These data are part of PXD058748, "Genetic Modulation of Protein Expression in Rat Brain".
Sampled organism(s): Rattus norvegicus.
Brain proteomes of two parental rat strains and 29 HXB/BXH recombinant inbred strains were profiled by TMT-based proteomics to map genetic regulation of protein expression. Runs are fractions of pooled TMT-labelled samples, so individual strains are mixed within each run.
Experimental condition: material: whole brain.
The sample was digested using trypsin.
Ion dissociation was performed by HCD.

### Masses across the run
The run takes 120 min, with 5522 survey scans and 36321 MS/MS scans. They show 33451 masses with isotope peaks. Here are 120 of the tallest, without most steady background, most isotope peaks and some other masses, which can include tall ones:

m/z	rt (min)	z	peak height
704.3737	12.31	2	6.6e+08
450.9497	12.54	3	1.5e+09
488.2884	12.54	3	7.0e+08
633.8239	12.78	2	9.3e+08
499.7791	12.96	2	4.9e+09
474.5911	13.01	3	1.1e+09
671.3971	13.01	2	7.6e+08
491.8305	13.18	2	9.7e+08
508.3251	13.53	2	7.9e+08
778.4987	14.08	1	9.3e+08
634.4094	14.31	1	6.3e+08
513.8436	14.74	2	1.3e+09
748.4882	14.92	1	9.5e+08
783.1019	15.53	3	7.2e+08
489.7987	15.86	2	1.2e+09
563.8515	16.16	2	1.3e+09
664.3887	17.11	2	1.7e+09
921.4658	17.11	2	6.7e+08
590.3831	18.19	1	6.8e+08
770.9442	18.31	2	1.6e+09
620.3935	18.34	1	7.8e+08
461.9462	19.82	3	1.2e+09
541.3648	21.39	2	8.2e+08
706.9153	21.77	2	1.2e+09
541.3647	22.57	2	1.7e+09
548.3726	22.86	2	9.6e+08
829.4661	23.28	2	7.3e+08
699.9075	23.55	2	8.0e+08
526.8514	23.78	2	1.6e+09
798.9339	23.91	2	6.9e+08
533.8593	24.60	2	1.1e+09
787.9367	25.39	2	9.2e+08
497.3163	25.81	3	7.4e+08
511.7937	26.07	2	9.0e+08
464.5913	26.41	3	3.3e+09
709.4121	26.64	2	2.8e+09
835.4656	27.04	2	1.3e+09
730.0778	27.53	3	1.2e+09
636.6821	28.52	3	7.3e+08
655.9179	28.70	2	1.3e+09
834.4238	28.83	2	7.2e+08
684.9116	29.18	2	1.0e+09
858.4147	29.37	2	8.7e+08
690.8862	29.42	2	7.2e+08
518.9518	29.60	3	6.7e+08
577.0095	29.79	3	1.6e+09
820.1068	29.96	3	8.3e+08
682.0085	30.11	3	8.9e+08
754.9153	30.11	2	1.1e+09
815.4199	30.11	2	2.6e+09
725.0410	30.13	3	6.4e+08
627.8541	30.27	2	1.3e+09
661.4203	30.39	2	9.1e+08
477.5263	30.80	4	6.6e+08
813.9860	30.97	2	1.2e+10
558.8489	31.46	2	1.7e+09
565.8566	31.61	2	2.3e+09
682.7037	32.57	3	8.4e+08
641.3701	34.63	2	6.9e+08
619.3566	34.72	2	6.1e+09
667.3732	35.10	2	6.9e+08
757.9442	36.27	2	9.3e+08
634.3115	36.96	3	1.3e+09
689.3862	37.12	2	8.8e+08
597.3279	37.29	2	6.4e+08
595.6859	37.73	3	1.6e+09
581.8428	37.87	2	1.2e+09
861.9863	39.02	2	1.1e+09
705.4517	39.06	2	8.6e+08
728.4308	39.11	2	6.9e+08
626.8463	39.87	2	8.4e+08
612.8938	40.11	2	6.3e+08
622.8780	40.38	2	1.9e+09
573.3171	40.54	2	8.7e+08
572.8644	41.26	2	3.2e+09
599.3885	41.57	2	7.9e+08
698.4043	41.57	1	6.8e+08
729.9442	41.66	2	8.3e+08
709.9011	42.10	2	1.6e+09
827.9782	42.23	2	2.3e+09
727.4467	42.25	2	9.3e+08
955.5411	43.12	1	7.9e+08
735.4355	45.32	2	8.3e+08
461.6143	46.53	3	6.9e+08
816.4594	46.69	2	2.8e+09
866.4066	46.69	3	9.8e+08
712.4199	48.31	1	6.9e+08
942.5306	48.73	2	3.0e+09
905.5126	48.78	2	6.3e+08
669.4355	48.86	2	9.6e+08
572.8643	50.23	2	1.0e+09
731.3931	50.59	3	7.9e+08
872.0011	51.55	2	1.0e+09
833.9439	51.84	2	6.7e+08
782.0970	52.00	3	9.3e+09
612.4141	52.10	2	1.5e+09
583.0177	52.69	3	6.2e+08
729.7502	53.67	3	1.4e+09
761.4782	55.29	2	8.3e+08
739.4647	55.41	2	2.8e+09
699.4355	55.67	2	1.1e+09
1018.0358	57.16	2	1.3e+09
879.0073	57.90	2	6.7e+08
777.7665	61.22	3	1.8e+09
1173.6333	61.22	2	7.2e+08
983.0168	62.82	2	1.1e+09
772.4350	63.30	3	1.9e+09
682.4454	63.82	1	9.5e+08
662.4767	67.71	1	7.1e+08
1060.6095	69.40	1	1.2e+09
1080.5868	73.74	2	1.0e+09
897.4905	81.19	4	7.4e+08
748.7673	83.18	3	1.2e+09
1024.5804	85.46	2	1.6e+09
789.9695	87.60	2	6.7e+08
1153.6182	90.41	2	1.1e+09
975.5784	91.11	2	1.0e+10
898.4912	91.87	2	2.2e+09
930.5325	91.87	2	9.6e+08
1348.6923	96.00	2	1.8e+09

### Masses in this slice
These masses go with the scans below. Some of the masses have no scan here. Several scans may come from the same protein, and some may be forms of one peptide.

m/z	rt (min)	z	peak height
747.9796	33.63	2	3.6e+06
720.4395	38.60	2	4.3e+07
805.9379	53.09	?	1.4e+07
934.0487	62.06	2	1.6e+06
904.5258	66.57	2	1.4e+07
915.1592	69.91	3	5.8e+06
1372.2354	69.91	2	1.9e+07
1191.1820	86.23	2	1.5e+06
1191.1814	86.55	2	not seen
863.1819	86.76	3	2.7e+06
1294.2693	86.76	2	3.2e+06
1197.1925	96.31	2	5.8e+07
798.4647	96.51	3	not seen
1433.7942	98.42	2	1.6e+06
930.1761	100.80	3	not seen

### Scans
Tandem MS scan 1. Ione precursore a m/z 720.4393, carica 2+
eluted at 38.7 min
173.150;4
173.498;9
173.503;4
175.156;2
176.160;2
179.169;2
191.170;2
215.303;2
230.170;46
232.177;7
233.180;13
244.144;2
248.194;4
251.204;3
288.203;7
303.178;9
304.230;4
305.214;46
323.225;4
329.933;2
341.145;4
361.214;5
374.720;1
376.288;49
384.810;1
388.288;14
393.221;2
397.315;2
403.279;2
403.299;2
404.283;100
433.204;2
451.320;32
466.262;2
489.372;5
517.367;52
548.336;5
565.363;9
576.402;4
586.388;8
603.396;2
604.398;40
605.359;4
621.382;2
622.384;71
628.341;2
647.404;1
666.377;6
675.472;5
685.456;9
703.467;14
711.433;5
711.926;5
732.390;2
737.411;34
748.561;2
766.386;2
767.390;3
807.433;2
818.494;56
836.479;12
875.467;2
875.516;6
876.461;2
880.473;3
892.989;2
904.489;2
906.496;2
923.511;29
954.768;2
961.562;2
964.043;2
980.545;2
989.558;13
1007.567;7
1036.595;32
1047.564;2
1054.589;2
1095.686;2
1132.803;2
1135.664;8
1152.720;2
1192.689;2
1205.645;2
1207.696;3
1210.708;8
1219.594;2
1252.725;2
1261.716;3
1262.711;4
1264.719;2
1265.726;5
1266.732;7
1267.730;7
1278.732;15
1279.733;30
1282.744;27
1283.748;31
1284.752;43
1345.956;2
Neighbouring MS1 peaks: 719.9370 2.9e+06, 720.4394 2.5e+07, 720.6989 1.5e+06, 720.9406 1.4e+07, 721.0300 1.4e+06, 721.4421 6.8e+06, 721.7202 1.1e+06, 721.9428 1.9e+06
Assigned peaks: 451.32: y1 +K[TMTpro], 565.36: y2 +N, 622.38: y3 +G, 737.41: y4 +D, 836.48: y5 +V, 923.51: y6 +S, 1036.60: y7 +L, 404.28: b1 +[TMTpro]-V, 517.37: b2 +L, 604.40: b3 +S, 703.47: b4 +V, 818.49: b5 +D, 875.52: b6 +G, 989.56: b7 +N, 548.34: y2-NH3, 605.36: y3-NH3, 586.39: b3-H2O, 685.46: b4-H2O, 376.29: a1, 489.37: a2, 576.40: a3, 675.47: a4, 961.56: a7, 711.43: precursor-H2O++, 711.93: precursor-NH3++, 305.21: whole tag
Candidate peptides:
#1 [TMTpro]-VLSVDGNK[TMTpro] (0.99)

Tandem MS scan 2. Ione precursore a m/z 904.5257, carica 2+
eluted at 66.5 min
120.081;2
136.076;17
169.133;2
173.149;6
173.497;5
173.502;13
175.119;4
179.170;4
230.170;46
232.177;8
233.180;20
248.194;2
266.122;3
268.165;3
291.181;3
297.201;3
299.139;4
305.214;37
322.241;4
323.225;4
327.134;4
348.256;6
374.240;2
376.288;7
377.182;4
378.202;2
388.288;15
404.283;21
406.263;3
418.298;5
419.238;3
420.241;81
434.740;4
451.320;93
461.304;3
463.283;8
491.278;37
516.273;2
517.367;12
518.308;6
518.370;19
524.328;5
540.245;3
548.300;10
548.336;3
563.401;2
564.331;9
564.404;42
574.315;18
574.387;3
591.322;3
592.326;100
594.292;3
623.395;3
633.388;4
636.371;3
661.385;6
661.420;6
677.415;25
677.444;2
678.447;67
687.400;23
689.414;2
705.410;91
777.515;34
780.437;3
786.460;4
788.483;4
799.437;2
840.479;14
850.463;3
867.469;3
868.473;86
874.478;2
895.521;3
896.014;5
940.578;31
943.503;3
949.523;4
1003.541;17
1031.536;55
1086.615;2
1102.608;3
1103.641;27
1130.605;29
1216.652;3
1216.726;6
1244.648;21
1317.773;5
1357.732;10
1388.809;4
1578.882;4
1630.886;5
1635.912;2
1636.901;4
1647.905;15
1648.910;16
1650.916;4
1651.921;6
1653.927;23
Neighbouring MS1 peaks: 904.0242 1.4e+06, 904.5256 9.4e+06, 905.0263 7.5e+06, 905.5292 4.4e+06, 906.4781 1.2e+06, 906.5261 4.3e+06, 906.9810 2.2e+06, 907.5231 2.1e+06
Assigned peaks: 451.32: y1 +K[TMTpro], 564.40: y2 +L, 678.45: y3 +N, 777.52: y4 +V, 940.58: y5 +Y, 1103.64: y6 +Y, 1216.73: y7 +I, 1317.77: y8 +T, 1388.81: y9 +A, 420.24: b1 +[TMTpro]-D, 491.28: b2 +A, 592.33: b3 +T, 705.41: b4 +I, 868.47: b5 +Y, 1031.54: b6 +Y, 1130.61: b7 +V, 1244.65: b8 +N, 1357.73: b9 +L, 661.42: y3-NH3, 1086.62: y6-NH3, 574.32: b3-H2O, 687.40: b4-H2O, 850.46: b5-H2O, 463.28: a2, 564.33: a3, 677.42: a4, 840.48: a5, 1003.54: a6, 1102.61: a7, 1216.65: a8, 895.52: precursor-H2O++, 896.01: precursor-NH3++, 299.14: internal-YY-CO, 327.13: internal-YY, 377.18: internal-YVN, 378.20: internal-TIY, 540.25: internal-YYVN, 136.08: imm(Y), 305.21: whole tag
Candidate peptides:
#1 [TMTpro]-DATIYYVNLK[TMTpro] (0.99)

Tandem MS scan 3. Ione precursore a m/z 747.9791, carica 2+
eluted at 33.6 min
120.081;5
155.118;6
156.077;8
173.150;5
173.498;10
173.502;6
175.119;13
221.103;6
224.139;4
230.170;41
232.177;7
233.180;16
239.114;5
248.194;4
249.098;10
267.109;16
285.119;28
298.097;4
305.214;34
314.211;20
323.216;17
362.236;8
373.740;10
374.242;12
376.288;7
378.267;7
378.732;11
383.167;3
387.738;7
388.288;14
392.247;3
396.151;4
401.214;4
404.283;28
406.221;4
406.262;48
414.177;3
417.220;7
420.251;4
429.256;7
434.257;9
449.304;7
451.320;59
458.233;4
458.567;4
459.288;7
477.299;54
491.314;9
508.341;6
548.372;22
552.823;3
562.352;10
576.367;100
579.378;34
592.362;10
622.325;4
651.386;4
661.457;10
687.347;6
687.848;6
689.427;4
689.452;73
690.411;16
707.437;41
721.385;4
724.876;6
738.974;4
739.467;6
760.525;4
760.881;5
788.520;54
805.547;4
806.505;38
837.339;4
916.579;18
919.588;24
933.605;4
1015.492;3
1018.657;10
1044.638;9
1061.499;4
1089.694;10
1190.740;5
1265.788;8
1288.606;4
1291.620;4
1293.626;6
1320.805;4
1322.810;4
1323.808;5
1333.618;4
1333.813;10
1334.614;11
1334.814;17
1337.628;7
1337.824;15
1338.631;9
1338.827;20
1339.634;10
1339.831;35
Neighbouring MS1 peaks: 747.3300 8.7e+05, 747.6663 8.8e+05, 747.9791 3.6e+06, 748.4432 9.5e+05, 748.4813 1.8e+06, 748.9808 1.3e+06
Assigned peaks: 451.32: y1 +K[TMTpro], 579.38: y2 +Q, 707.44: y3 +Q, 806.51: y4 +V, 919.59: y5 +I, 1018.66: y6 +V, 1089.69: y7 +A, 406.26: b1 +[TMTpro]-T, 477.30: b2 +A, 576.37: b3 +V, 689.45: b4 +I, 788.52: b5 +V, 916.58: b6 +Q, 1044.64: b7 +Q, 562.35: y2-NH3, 689.43: y3-H2O, 690.41: y3-NH3, 459.29: b2-H2O, 378.27: a1, 449.30: a2, 548.37: a3, 661.46: a4, 760.53: a5, 738.97: precursor-H2O++, 739.47: precursor-NH3++, 305.21: whole tag
Candidate peptides:
#1 [TMTpro]-TAVIVQQK[TMTpro] (0.99)

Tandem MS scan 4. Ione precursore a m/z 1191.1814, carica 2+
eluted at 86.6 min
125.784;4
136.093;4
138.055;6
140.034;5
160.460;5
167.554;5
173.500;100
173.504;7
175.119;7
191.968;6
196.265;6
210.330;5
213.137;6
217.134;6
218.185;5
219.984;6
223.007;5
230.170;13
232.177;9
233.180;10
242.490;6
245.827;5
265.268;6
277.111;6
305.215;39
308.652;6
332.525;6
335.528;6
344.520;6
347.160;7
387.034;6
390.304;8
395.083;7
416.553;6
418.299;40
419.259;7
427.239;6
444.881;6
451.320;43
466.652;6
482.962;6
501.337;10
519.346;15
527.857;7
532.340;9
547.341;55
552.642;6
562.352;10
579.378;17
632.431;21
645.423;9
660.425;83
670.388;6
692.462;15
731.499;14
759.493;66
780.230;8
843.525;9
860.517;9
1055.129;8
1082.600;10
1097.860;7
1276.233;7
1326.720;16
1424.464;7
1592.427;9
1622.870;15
Assigned peaks: 451.32: y1 +K[TMTpro], 579.38: y2 +Q, 692.46: y3 +L, 1082.60: y7, 1326.72: y9 +PF, 1622.87: y12 +PAQ, 418.30: b1 +[TMTpro]-L, 547.34: b2 +E, 660.43: b3 +L, 759.49: b4 +V, 562.35: y2-NH3, 390.30: a1, 519.35: a2, 632.43: a3, 731.50: a4, 305.22: whole tag
Candidate peptides:
#1 [TMTpro]-LELVPAQPFSSSELQK[TMTpro] (0.99)

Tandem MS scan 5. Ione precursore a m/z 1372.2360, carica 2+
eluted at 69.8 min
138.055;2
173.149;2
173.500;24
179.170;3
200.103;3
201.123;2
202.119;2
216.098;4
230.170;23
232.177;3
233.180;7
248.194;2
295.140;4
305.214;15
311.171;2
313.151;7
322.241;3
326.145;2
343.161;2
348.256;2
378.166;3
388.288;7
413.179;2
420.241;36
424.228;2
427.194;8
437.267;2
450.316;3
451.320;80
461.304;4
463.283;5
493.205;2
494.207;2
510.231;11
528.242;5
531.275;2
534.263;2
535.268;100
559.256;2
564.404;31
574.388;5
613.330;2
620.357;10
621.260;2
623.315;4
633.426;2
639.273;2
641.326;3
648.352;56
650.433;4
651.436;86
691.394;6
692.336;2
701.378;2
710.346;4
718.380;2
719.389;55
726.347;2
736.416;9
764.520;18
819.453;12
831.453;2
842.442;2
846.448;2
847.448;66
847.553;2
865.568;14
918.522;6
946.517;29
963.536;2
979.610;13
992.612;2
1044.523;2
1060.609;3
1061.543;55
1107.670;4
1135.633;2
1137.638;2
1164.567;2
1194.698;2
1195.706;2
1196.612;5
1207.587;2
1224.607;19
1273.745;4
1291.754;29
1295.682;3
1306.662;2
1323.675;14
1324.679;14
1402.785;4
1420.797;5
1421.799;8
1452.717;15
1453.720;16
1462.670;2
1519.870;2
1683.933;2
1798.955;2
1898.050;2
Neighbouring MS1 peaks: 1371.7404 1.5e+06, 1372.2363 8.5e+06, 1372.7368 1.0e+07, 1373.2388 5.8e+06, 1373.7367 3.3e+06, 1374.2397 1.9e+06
Assigned peaks: 451.32: y1 +K[TMTpro], 564.40: y2 +L, 651.44: y3 +S, 764.52: y4 +I, 865.57: y5 +T, 979.61: y6 +N, 1107.67: y7 +Q, 1194.70: y8 +S, 1291.75: y9 +P, 1420.80: y10 +E, 1519.87: y11 +V, 420.24: b1 +[TMTpro]-D, 535.27: b2 +D, 648.35: b3 +I, 719.39: b4 +A, 847.45: b5 +Q, 946.52: b6 +V, 1061.54: b7 +D, 1224.61: b8 +Y, 1323.68: b9 +V, 1452.72: b10 +E, 633.43: y3-H2O, 847.55: y5-H2O, 1273.75: y9-H2O, 1402.79: y10-H2O, 701.38: b4-H2O, 1044.52: b7-NH3, 1207.59: b8-NH3, 620.36: a3, 691.39: a4, 819.45: a5, 918.52: a6, 1196.61: a8, 1295.68: a9, 200.10: internal-AQ, 201.12: internal-IS, 216.10: internal-SQ, 295.14: internal-PSQ-H2O, 313.15: internal-PSQ, 343.16: internal-QVD, 378.17: internal-VDY, 427.19: internal-PSQN, 528.24: internal-PSQNT, 641.33: internal-PSQNTI, 305.21: whole tag, 1195.71: y8 iso1, 1324.68: b9 iso1, 1421.80: y10 iso1, 1453.72: b10 iso1
Candidate peptides:
#1 [TMTpro]-DDIAQVDYVEPSQNTISLK[TMTpro] (0.99)

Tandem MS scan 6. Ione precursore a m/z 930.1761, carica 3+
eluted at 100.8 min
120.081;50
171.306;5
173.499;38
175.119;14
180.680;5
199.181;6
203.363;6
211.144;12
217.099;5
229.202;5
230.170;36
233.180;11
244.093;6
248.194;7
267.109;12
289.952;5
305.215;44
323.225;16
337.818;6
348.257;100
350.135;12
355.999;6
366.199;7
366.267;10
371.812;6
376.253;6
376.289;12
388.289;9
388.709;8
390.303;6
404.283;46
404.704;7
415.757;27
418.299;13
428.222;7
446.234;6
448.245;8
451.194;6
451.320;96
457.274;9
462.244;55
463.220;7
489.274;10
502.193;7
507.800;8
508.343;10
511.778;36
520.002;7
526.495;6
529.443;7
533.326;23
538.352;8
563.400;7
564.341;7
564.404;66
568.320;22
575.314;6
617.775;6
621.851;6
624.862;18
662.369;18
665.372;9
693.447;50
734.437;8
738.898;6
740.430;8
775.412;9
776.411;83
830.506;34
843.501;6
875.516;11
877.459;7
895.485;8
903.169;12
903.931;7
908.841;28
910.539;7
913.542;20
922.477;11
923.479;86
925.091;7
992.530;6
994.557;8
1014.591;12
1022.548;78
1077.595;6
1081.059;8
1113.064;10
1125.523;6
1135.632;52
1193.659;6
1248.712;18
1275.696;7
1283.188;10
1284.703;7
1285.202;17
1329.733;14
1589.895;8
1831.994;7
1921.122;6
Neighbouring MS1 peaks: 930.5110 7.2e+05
Assigned peaks: 451.32: y1 +K[TMTpro], 564.40: y2 +L, 693.45: y3 +E, 830.51: y4 +H, 415.76: y4++, 489.27: y5++ +M[Oxidation], 404.28: b1 +[TMTpro]-V, 533.33: b2 +E, 662.37: b3 +E, 776.41: b4 +N, 923.48: b5 +F, 1022.55: b6 +V, 1135.63: b7 +I, 1248.71: b8 +L, 1113.06: b16++, 913.54: y5-CH4SO, 457.27: y5-CH4SO++, 1014.59: y6-CH4SO, 1329.73: y9-CH4SO, 1589.90: y11-CH4SO, 376.29: a1, 895.49: a5, 994.56: a6, 908.84: precursor-CH4SO+++, 244.09: internal-EN, 267.11: internal-HE, 350.14: internal-FSD, 463.22: internal-LFSD, 120.08: imm(F), 305.22: whole tag
Candidate peptides:
#1 [TMTpro]-VEENFVILFSDLTM[Oxidation]HELK[TMTpro] (0.99)

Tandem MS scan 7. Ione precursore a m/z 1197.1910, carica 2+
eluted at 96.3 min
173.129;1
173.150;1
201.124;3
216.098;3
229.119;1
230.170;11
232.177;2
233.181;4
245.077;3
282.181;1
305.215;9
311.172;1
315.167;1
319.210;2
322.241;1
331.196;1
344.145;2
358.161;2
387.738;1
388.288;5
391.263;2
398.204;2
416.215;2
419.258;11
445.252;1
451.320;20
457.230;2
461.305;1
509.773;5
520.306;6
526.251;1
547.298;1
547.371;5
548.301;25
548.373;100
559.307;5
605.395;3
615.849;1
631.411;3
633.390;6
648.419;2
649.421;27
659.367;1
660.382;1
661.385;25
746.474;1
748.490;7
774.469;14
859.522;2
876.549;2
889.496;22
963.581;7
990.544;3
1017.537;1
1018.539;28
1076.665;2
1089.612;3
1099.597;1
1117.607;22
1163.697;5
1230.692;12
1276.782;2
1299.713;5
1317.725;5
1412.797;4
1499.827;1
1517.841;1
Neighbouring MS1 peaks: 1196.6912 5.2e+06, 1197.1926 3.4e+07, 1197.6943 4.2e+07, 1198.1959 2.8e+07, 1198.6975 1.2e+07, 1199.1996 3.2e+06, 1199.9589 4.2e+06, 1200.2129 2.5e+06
Assigned peaks: 451.32: y1 +K[TMTpro], 548.37: y2 +P, 649.42: y3 +T, 748.49: y4 +V, 876.55: y5 +Q, 963.58: y6 +S, 1076.67: y7 +L, 1163.70: y8 +S, 1276.78: y9 +I, 419.26: b1 +[TMTpro]-N, 548.30: b2 +E, 661.39: b3 +I, 774.47: b4 +L, 889.50: b5 +D, 1018.54: b6 +E, 1117.61: b7 +V, 1230.69: b8 +I, 1317.73: b9 +S, 1517.84: b11 +LS, 631.41: y3-H2O, 859.52: y5-NH3, 1099.60: b7-H2O, 1299.71: b9-H2O, 1412.80: b10-H2O, 1499.83: b11-H2O, 391.26: a1, 520.31: a2, 633.39: a3, 746.47: a4, 990.54: a6, 1089.61: a7, 173.13: internal-IS-CO, 201.12: internal-IS, 216.10: internal-SQ, 229.12: internal-LD, 245.08: internal-DE, 315.17: internal-SQV, 344.15: internal-DEV, 358.16: internal-LDE, 416.22: internal-SLSQ, 457.23: internal-LDEV, 305.22: whole tag
Candidate peptides:
#1 [TMTpro]-NEILDEVISLSQVTPK[TMTpro] (0.99)

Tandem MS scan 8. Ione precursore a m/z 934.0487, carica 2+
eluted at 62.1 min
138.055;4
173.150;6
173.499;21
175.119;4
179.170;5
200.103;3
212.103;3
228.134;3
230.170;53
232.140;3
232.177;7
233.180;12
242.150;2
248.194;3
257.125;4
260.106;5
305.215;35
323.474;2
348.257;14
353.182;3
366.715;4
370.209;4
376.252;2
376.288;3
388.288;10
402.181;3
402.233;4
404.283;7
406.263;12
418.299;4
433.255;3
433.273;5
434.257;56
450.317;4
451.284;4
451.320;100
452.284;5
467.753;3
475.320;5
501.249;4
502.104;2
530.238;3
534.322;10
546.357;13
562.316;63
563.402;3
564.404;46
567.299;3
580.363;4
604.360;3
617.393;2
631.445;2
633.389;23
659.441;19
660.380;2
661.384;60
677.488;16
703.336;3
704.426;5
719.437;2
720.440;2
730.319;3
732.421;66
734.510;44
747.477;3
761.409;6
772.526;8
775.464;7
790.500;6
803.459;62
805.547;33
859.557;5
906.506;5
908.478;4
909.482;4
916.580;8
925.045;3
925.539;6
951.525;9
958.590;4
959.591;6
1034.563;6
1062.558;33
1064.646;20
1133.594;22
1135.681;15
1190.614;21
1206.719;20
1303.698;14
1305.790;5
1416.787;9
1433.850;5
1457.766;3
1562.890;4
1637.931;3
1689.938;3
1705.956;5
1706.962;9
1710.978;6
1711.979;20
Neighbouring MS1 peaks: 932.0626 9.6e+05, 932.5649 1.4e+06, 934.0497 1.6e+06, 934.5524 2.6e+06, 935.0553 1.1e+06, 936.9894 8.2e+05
Assigned peaks: 451.32: y1 +K[TMTpro], 564.40: y2 +L, 677.49: y3 +L, 734.51: y4 +G, 805.55: y5 +A, 1064.65: y7 +MQ, 1135.68: y8 +A, 1206.72: y9 +A, 1305.79: y10 +V, 1433.85: y11 +Q, 434.26: b1 +[TMTpro]-E, 562.32: b2 +Q, 661.38: b3 +V, 732.42: b4 +A, 803.46: b5 +A, 1062.56: b7 +MQ, 1133.59: b8 +A, 1190.61: b9 +G, 1303.70: b10 +L, 1416.79: b11 +L, 916.58: y6-NH3, 406.26: a1, 534.32: a2, 633.39: a3, 704.43: a4, 775.46: a5, 1034.56: a7, 925.05: precursor-H2O++, 925.54: precursor-NH3++, 200.10: internal-QA, 228.13: internal-QV, 242.15: internal-VAA, 257.13: internal-QAG, 260.11: internal-MQ, 370.21: internal-QVAA, 402.18: internal-AAMQ, 305.22: whole tag
Candidate peptides:
#1 [TMTpro]-EQVAAMQAGLLK[TMTpro] (0.99)

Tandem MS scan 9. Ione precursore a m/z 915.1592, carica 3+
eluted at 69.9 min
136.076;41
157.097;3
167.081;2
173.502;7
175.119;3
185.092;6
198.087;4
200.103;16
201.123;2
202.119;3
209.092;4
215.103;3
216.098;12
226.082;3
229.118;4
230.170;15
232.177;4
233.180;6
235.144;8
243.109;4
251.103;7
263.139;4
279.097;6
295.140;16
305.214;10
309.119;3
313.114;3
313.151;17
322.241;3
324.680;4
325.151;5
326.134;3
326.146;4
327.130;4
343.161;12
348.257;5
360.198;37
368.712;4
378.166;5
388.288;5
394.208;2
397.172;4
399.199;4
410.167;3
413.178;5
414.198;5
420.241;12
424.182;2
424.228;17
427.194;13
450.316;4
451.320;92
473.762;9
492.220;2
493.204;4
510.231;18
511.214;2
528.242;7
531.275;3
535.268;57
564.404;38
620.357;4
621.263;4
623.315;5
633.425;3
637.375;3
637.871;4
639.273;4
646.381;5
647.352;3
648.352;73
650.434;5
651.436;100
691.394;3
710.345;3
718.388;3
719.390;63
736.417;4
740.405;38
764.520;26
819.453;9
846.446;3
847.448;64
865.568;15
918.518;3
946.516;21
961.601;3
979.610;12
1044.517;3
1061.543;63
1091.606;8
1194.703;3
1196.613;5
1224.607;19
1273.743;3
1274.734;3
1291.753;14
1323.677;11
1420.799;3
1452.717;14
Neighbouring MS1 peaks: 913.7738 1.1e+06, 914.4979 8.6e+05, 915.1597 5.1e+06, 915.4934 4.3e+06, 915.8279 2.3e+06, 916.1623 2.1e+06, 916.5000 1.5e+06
Same neutral mass as scan 5, in a different charge state and at about the same time. The peaks in common include scan 5's y2, y3, y4, y5, y6, y8, y9 and y10.
Assigned peaks: 451.32: y1 +K[TMTpro], 564.40: y2 +L, 651.44: y3 +S, 764.52: y4 +I, 865.57: y5 +T, 979.61: y6 +N, 1194.70: y8 +SQ, 1291.75: y9 +P, 646.38: y9++, 1420.80: y10 +E, 420.24: b1 +[TMTpro]-D, 535.27: b2 +D, 648.35: b3 +I, 719.39: b4 +A, 847.45: b5 +Q, 946.52: b6 +V, 1061.54: b7 +D, 1224.61: b8 +Y, 1323.68: b9 +V, 1452.72: b10 +E, 633.43: y3-H2O, 961.60: y6-H2O, 1273.74: y9-H2O, 1274.73: y9-NH3, 637.38: y9-H2O++, 637.87: y9-NH3++, 1044.52: b7-NH3, 620.36: a3, 691.39: a4, 819.45: a5, 918.52: a6, 1196.61: a8, 157.10: internal-PS-CO, 167.08: internal-PS-H2O, 185.09: internal-PS, 198.09: internal-SQ-H2O, 200.10: internal-AQ, 201.12: internal-IS, 215.10: internal-VD, 216.10: internal-SQ, 229.12: internal-DI, 235.14: internal-YV-CO, 243.11: internal-QN, 251.10: internal-DY-CO, 263.14: internal-YV, 279.10: internal-DY, 295.14: internal-PSQ-H2O, 313.15: internal-PSQ, 343.16: internal-QVD, 378.17: internal-VDY, 414.20: internal-AQVD, 427.19: internal-PSQN, 528.24: internal-PSQNT, 136.08: imm(Y), 305.21: whole tag
Candidate peptides:
#1 [TMTpro]-DDIAQVDYVEPSQNTISLK[TMTpro] (0.99)

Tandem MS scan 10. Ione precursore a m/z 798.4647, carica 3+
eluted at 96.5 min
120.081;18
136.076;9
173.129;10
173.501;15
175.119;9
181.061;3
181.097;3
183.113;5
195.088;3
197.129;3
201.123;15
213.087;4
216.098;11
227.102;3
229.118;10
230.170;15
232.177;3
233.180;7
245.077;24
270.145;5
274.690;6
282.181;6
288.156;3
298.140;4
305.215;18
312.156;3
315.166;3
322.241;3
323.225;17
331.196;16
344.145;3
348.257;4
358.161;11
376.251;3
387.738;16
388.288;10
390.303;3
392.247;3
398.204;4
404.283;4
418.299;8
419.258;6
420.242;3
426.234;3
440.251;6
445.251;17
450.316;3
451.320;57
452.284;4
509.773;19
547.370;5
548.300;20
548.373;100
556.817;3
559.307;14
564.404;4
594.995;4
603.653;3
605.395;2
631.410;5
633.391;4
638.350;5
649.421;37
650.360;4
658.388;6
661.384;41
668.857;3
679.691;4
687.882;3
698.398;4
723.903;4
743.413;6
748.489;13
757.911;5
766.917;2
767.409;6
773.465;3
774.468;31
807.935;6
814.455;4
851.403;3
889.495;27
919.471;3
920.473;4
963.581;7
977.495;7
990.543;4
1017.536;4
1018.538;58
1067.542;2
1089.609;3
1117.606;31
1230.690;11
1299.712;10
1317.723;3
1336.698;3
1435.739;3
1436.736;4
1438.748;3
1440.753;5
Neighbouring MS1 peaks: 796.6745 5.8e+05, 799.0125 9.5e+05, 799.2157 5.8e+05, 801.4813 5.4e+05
Same neutral mass as scan 7, in a different charge state and at about the same time. The peaks in common include that scan's b7, b8, b9, y1, y2, y3, y4 and y6.
Assigned peaks: 451.32: y1 +K[TMTpro], 548.37: y2 +P, 274.69: y2++, 649.42: y3 +T, 748.49: y4 +V, 963.58: y6 +SQ, 419.26: b1 +[TMTpro]-N, 548.30: b2 +E, 661.38: b3 +I, 774.47: b4 +L, 889.50: b5 +D, 1018.54: b6 +E, 1117.61: b7 +V, 1230.69: b8 +I, 1317.72: b9 +S, 631.41: y3-H2O, 1299.71: b9-H2O, 633.39: a3, 990.54: a6, 1089.61: a7, 173.13: internal-IS-CO, 183.11: internal-IS-H2O, 201.12: internal-IS, 216.10: internal-SQ, 229.12: internal-LD, 245.08: internal-DE, 270.15: internal-SLS-H2O, 288.16: internal-SLS, 315.17: internal-SQV, 344.15: internal-DEV, 358.16: internal-LDE, 426.23: internal-QVTP, 305.22: whole tag
Candidate peptides:
#1 [TMTpro]-NEILDEVISLSQVTPK[TMTpro] (0.99)

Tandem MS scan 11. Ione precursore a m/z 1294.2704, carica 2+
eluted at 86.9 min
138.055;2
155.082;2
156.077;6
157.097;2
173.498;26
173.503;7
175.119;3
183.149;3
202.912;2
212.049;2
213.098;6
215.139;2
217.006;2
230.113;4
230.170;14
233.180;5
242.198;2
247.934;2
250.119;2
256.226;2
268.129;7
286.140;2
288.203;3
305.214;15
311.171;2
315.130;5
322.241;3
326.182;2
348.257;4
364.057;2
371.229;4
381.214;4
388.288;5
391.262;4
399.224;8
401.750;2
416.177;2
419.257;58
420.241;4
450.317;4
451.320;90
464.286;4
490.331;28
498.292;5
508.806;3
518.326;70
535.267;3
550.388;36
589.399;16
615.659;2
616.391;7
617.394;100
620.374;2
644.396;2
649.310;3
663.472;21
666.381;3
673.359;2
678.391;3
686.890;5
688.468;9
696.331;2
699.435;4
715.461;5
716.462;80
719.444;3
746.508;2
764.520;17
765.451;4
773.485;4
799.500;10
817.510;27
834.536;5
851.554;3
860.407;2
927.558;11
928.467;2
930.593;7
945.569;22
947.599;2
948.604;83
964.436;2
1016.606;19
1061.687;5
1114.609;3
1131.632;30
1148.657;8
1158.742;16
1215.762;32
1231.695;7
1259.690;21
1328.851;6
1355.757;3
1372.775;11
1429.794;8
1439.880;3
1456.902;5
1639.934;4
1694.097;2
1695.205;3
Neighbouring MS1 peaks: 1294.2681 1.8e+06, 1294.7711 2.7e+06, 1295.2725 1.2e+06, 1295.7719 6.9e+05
Assigned peaks: 451.32: y1 +K[TMTpro], 550.39: y2 +V, 663.47: y3 +L, 764.52: y4 +T, 851.55: y5 +S, 948.60: y6 +P, 1061.69: y7 +L, 1158.74: y8 +P, 1215.76: y9 +G, 1328.85: y10 +L, 1456.90: y11 +Q, 419.26: b1 +[TMTpro]-N, 518.33: b2 +V, 617.39: b3 +V, 716.46: b4 +V, 817.51: b5 +T, 945.57: b6 +Q, 1016.61: b7 +A, 1131.63: b8 +D, 1259.69: b9 +Q, 1372.78: b10 +L, 1429.79: b11 +G, 1639.93: b13 +PL, 746.51: y4-H2O, 930.59: y6-H2O, 1439.88: y11-NH3, 699.44: b4-NH3, 799.50: b5-H2O, 927.56: b6-H2O, 1114.61: b8-NH3, 1355.76: b10-NH3, 391.26: a1, 490.33: a2, 589.40: a3, 688.47: a4, 1231.70: a9, 155.08: internal-GP, 215.14: internal-TL, 230.11: internal-TQ, 268.13: internal-PST-H2O, 286.14: internal-PST, 315.13: internal-QAD, 399.22: internal-LPST, 416.18: internal-TQAD, 498.29: internal-PSTLV, 305.21: whole tag
Candidate peptides:
#1 [TMTpro]-NVVVTQADQLGPLPSTLVK[TMTpro] (0.99)

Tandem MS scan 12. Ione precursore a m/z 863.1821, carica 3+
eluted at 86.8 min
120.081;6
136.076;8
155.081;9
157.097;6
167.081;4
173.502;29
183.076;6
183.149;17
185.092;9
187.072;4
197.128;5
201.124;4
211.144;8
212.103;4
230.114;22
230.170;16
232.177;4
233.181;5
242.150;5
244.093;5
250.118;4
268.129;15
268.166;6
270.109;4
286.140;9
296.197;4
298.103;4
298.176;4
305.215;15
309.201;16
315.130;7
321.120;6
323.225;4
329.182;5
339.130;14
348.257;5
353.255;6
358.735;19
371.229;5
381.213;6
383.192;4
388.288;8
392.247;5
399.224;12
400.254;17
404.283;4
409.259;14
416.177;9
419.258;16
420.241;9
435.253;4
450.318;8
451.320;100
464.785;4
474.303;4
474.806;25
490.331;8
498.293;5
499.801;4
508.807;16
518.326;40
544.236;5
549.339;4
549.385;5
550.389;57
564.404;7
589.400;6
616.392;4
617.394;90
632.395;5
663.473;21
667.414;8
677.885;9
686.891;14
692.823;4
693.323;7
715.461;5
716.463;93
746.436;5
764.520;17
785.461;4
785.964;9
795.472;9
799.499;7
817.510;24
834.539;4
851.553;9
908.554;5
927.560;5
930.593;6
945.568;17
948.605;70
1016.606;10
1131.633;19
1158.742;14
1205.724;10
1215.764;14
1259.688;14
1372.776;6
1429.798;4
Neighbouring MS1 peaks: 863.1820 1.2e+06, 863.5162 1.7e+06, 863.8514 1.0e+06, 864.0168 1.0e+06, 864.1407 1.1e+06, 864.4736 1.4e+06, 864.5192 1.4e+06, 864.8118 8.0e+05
Same neutral mass as scan 11, at another charge and at about the same time. Recurring here: scan 11's y1, y2, y3, y4, y5, y6, y8 and y9.
Assigned peaks: 451.32: y1 +K[TMTpro], 550.39: y2 +V, 663.47: y3 +L, 764.52: y4 +T, 851.55: y5 +S, 948.61: y6 +P, 474.81: y6++, 1158.74: y8 +PL, 1215.76: y9 +G, 419.26: b1 +[TMTpro]-N, 518.33: b2 +V, 617.39: b3 +V, 716.46: b4 +V, 817.51: b5 +T, 945.57: b6 +Q, 1016.61: b7 +A, 1131.63: b8 +D, 1259.69: b9 +Q, 1372.78: b10 +L, 1429.80: b11 +G, 930.59: y6-H2O, 799.50: b5-H2O, 927.56: b6-H2O, 490.33: a2, 589.40: a3, 155.08: internal-GP, 157.10: internal-PS-CO, 167.08: internal-PS-H2O, 183.15: internal-PL-CO, 185.09: internal-PS, 187.07: internal-AD, 201.12: internal-VT, 211.14: internal-PL, 212.10: internal-TQ-H2O, 230.11: internal-TQ, 242.15: internal-QL, 244.09: internal-DQ, 268.13: internal-PST-H2O, 268.17: internal-LGP, 286.14: internal-PST, 298.18: internal-LPS, 315.13: internal-QAD, 329.18: internal-VTQ, 399.22: internal-LPST, 416.18: internal-TQAD, 498.29: internal-PSTLV, 305.22: whole tag
Candidate peptides:
#1 [TMTpro]-NVVVTQADQLGPLPSTLVK[TMTpro] (0.99)

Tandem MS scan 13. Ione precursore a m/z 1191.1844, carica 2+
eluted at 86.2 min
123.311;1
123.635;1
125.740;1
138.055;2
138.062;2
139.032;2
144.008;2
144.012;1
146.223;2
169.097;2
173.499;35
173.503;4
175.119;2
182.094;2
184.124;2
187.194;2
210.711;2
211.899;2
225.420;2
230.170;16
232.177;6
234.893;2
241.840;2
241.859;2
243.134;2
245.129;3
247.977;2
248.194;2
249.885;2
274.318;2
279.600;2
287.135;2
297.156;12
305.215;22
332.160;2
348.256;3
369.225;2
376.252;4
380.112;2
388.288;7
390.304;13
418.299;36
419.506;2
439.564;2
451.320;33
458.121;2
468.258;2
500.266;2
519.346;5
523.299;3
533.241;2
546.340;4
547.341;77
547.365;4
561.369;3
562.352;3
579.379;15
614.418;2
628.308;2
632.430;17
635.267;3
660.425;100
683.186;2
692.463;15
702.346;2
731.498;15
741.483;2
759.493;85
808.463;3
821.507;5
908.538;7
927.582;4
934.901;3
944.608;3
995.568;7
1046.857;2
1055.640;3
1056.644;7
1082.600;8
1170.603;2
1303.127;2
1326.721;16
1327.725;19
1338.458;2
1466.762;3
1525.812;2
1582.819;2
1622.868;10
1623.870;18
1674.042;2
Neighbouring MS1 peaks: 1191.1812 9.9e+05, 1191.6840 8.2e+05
Same precursor as scan 4 and at about the same time. Shared peaks include that scan's b3, b4, y1, y2, y3, y7, y9 and y12.
Assigned peaks: 451.32: y1 +K[TMTpro], 579.38: y2 +Q, 692.46: y3 +L, 821.51: y4 +E, 908.54: y5 +S, 995.57: y6 +S, 1082.60: y7 +S, 1326.72: y9 +PF, 1525.81: y11 +AQ, 1622.87: y12 +P, 418.30: b1 +[TMTpro]-L, 547.34: b2 +E, 660.43: b3 +L, 759.49: b4 +V, 927.58: b6 +PA, 1055.64: b7 +Q, 561.37: y2-H2O, 562.35: y2-NH3, 741.48: b4-H2O, 390.30: a1, 519.35: a2, 632.43: a3, 731.50: a4, 169.10: internal-PA, 243.13: internal-EL, 245.13: internal-PF, 297.16: internal-PAQ, 332.16: internal-PFS, 628.31: internal-PAQPFS, 635.27: internal-PFSSSE, 305.22: whole tag, 1327.73: y9 iso1, 1623.87: y12 iso1
Candidate peptides:
#1 [TMTpro]-LELVPAQPFSSSELQK[TMTpro] (0.99)

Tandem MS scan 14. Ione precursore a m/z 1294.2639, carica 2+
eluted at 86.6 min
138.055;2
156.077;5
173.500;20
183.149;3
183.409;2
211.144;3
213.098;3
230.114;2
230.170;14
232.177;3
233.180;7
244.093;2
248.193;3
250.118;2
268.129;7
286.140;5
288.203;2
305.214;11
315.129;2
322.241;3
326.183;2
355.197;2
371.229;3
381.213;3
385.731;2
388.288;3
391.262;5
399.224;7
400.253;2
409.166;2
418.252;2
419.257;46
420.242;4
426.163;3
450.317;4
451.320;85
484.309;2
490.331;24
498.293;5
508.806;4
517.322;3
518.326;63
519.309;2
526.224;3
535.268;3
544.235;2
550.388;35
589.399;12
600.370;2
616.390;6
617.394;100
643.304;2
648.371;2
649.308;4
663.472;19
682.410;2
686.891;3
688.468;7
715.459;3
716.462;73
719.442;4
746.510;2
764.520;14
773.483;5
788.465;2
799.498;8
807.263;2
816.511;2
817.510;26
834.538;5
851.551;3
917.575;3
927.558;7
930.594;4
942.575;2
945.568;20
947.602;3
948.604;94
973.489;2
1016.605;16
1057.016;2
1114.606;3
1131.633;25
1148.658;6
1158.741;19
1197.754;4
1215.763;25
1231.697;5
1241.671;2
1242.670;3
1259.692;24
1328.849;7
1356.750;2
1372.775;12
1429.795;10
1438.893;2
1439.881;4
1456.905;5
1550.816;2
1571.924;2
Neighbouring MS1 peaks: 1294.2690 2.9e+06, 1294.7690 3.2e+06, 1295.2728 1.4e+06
Same neutral mass as scan 12, at another charge and at about the same time. Recurring here: that scan's y1, y2, y3, y4, y5, y6, y8 and y9.
Assigned peaks: 451.32: y1 +K[TMTpro], 550.39: y2 +V, 663.47: y3 +L, 764.52: y4 +T, 851.55: y5 +S, 948.60: y6 +P, 1158.74: y8 +PL, 1215.76: y9 +G, 1328.85: y10 +L, 1456.91: y11 +Q, 1571.92: y12 +D, 419.26: b1 +[TMTpro]-N, 518.33: b2 +V, 617.39: b3 +V, 716.46: b4 +V, 817.51: b5 +T, 945.57: b6 +Q, 1016.61: b7 +A, 1131.63: b8 +D, 1259.69: b9 +Q, 1372.78: b10 +L, 1429.80: b11 +G, 746.51: y4-H2O, 930.59: y6-H2O, 1197.75: y9-H2O, 1438.89: y11-H2O, 1439.88: y11-NH3, 600.37: b3-NH3, 799.50: b5-H2O, 927.56: b6-H2O, 1114.61: b8-NH3, 1241.67: b9-H2O, 1242.67: b9-NH3, 391.26: a1, 490.33: a2, 589.40: a3, 688.47: a4, 917.58: a6, 1231.70: a9, 183.15: internal-PL-CO, 211.14: internal-PL, 230.11: internal-TQ, 244.09: internal-DQ, 268.13: internal-PST-H2O, 286.14: internal-PST, 315.13: internal-QAD, 399.22: internal-LPST, 498.29: internal-PSTLV, 305.21: whole tag
Candidate peptides:
#1 [TMTpro]-NVVVTQADQLGPLPSTLVK[TMTpro] (0.99)

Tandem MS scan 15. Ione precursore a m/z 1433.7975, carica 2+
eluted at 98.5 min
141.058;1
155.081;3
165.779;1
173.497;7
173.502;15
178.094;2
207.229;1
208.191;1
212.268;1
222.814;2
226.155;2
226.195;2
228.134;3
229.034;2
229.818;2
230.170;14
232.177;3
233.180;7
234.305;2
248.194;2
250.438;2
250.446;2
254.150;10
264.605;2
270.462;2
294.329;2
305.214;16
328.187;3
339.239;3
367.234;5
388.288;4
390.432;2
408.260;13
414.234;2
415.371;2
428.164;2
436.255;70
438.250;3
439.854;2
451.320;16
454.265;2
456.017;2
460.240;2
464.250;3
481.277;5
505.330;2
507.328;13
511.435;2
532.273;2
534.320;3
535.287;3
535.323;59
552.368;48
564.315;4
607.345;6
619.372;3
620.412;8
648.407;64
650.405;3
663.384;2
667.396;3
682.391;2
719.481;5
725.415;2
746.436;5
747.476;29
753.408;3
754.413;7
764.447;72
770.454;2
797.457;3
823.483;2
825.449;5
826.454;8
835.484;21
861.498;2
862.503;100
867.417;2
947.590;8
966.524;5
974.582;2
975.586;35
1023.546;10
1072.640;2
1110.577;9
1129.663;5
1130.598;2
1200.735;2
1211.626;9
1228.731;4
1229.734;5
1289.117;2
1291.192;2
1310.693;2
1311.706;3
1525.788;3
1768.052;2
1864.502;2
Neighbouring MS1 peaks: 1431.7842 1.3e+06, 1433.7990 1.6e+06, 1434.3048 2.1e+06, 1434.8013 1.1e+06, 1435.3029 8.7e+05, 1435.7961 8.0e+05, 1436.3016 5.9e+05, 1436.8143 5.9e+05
Assigned peaks: 451.32: y1 +K[TMTpro], 552.37: y2 +T, 667.40: y3 +D, 764.45: y4 +P, 835.48: y5 +A, 966.52: y6 +M, 1023.55: y7 +G, 1110.58: y8 +S, 1211.63: y9 +T, 1310.69: y10 +V, 1525.79: y12 +NT, 436.26: b1 +[TMTpro]-M, 535.32: b2 +V, 648.41: b3 +L, 747.48: b4 +V, 862.50: b5 +D, 975.59: b6 +L, 1072.64: b7 +P, 1129.66: b8 +G, 1228.73: b9 +V, 746.44: y4-H2O, 408.26: a1, 507.33: a2, 620.41: a3, 719.48: a4, 947.59: a6, 1200.74: a9, 155.08: internal-PG, 228.13: internal-IN, 254.15: internal-PGV, 328.19: internal-LVD, 367.23: internal-LPGV, 481.28: internal-PGVIN, 305.21: whole tag, 1229.73: b9 iso1, 1311.71: y10 iso1
Candidate peptides:
#1 [TMTpro]-MVLVDLPGVINTVTSGMAPDTK[TMTpro] (0.99)

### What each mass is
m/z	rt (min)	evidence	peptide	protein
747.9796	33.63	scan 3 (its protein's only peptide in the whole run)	[TMTpro]-TAVIVQQK[TMTpro]	Camta1 (rests on one peptide)
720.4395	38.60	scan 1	[TMTpro]-VLSVDGNK[TMTpro]	Supt5h
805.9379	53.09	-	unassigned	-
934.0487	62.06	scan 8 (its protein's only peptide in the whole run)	[TMTpro]-EQVAAMQAGLLK[TMTpro]	Hectd3 (rests on one peptide)
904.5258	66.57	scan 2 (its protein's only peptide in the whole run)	[TMTpro]-DATIYYVNLK[TMTpro]	A1bg (rests on one peptide)
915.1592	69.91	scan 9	[TMTpro]-DDIAQVDYVEPSQNTISLK[TMTpro]	Supt5h
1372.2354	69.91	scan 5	[TMTpro]-DDIAQVDYVEPSQNTISLK[TMTpro]	Supt5h
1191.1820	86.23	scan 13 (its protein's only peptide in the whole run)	[TMTpro]-LELVPAQPFSSSELQK[TMTpro]	Plekhg1 (rests on one peptide)
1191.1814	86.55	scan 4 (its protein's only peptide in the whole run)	[TMTpro]-LELVPAQPFSSSELQK[TMTpro]	Plekhg1 (rests on one peptide)
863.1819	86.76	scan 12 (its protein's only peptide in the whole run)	[TMTpro]-NVVVTQADQLGPLPSTLVK[TMTpro]	Txndc15 (rests on one peptide)
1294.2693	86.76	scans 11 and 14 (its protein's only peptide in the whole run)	[TMTpro]-NVVVTQADQLGPLPSTLVK[TMTpro]	Txndc15 (rests on one peptide)
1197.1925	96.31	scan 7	[TMTpro]-NEILDEVISLSQVTPK[TMTpro]	Opa1
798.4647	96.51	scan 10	[TMTpro]-NEILDEVISLSQVTPK[TMTpro]	Opa1
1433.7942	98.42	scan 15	[TMTpro]-MVLVDLPGVINTVTSGMAPDTK[TMTpro]	Opa1
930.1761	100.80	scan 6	[TMTpro]-VEENFVILFSDLTM[Oxidation]HELK[TMTpro]	Supt5h

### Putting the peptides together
- Scans 1, 5, 6 and 9: 3 peptides of Transcription elongation factor SPT5 (Supt5h, A0A8I5ZR84). These scans cover residues 287-305, 439-446 and 494-511 of its 1163 residues.
- Scans 7, 10 and 15: 2 peptides of Dynamin-like GTPase OPA1, mitochondrial (Opa1, Q2TA68). These scans cover residues 394-415 and 599-614 of its 960 residues.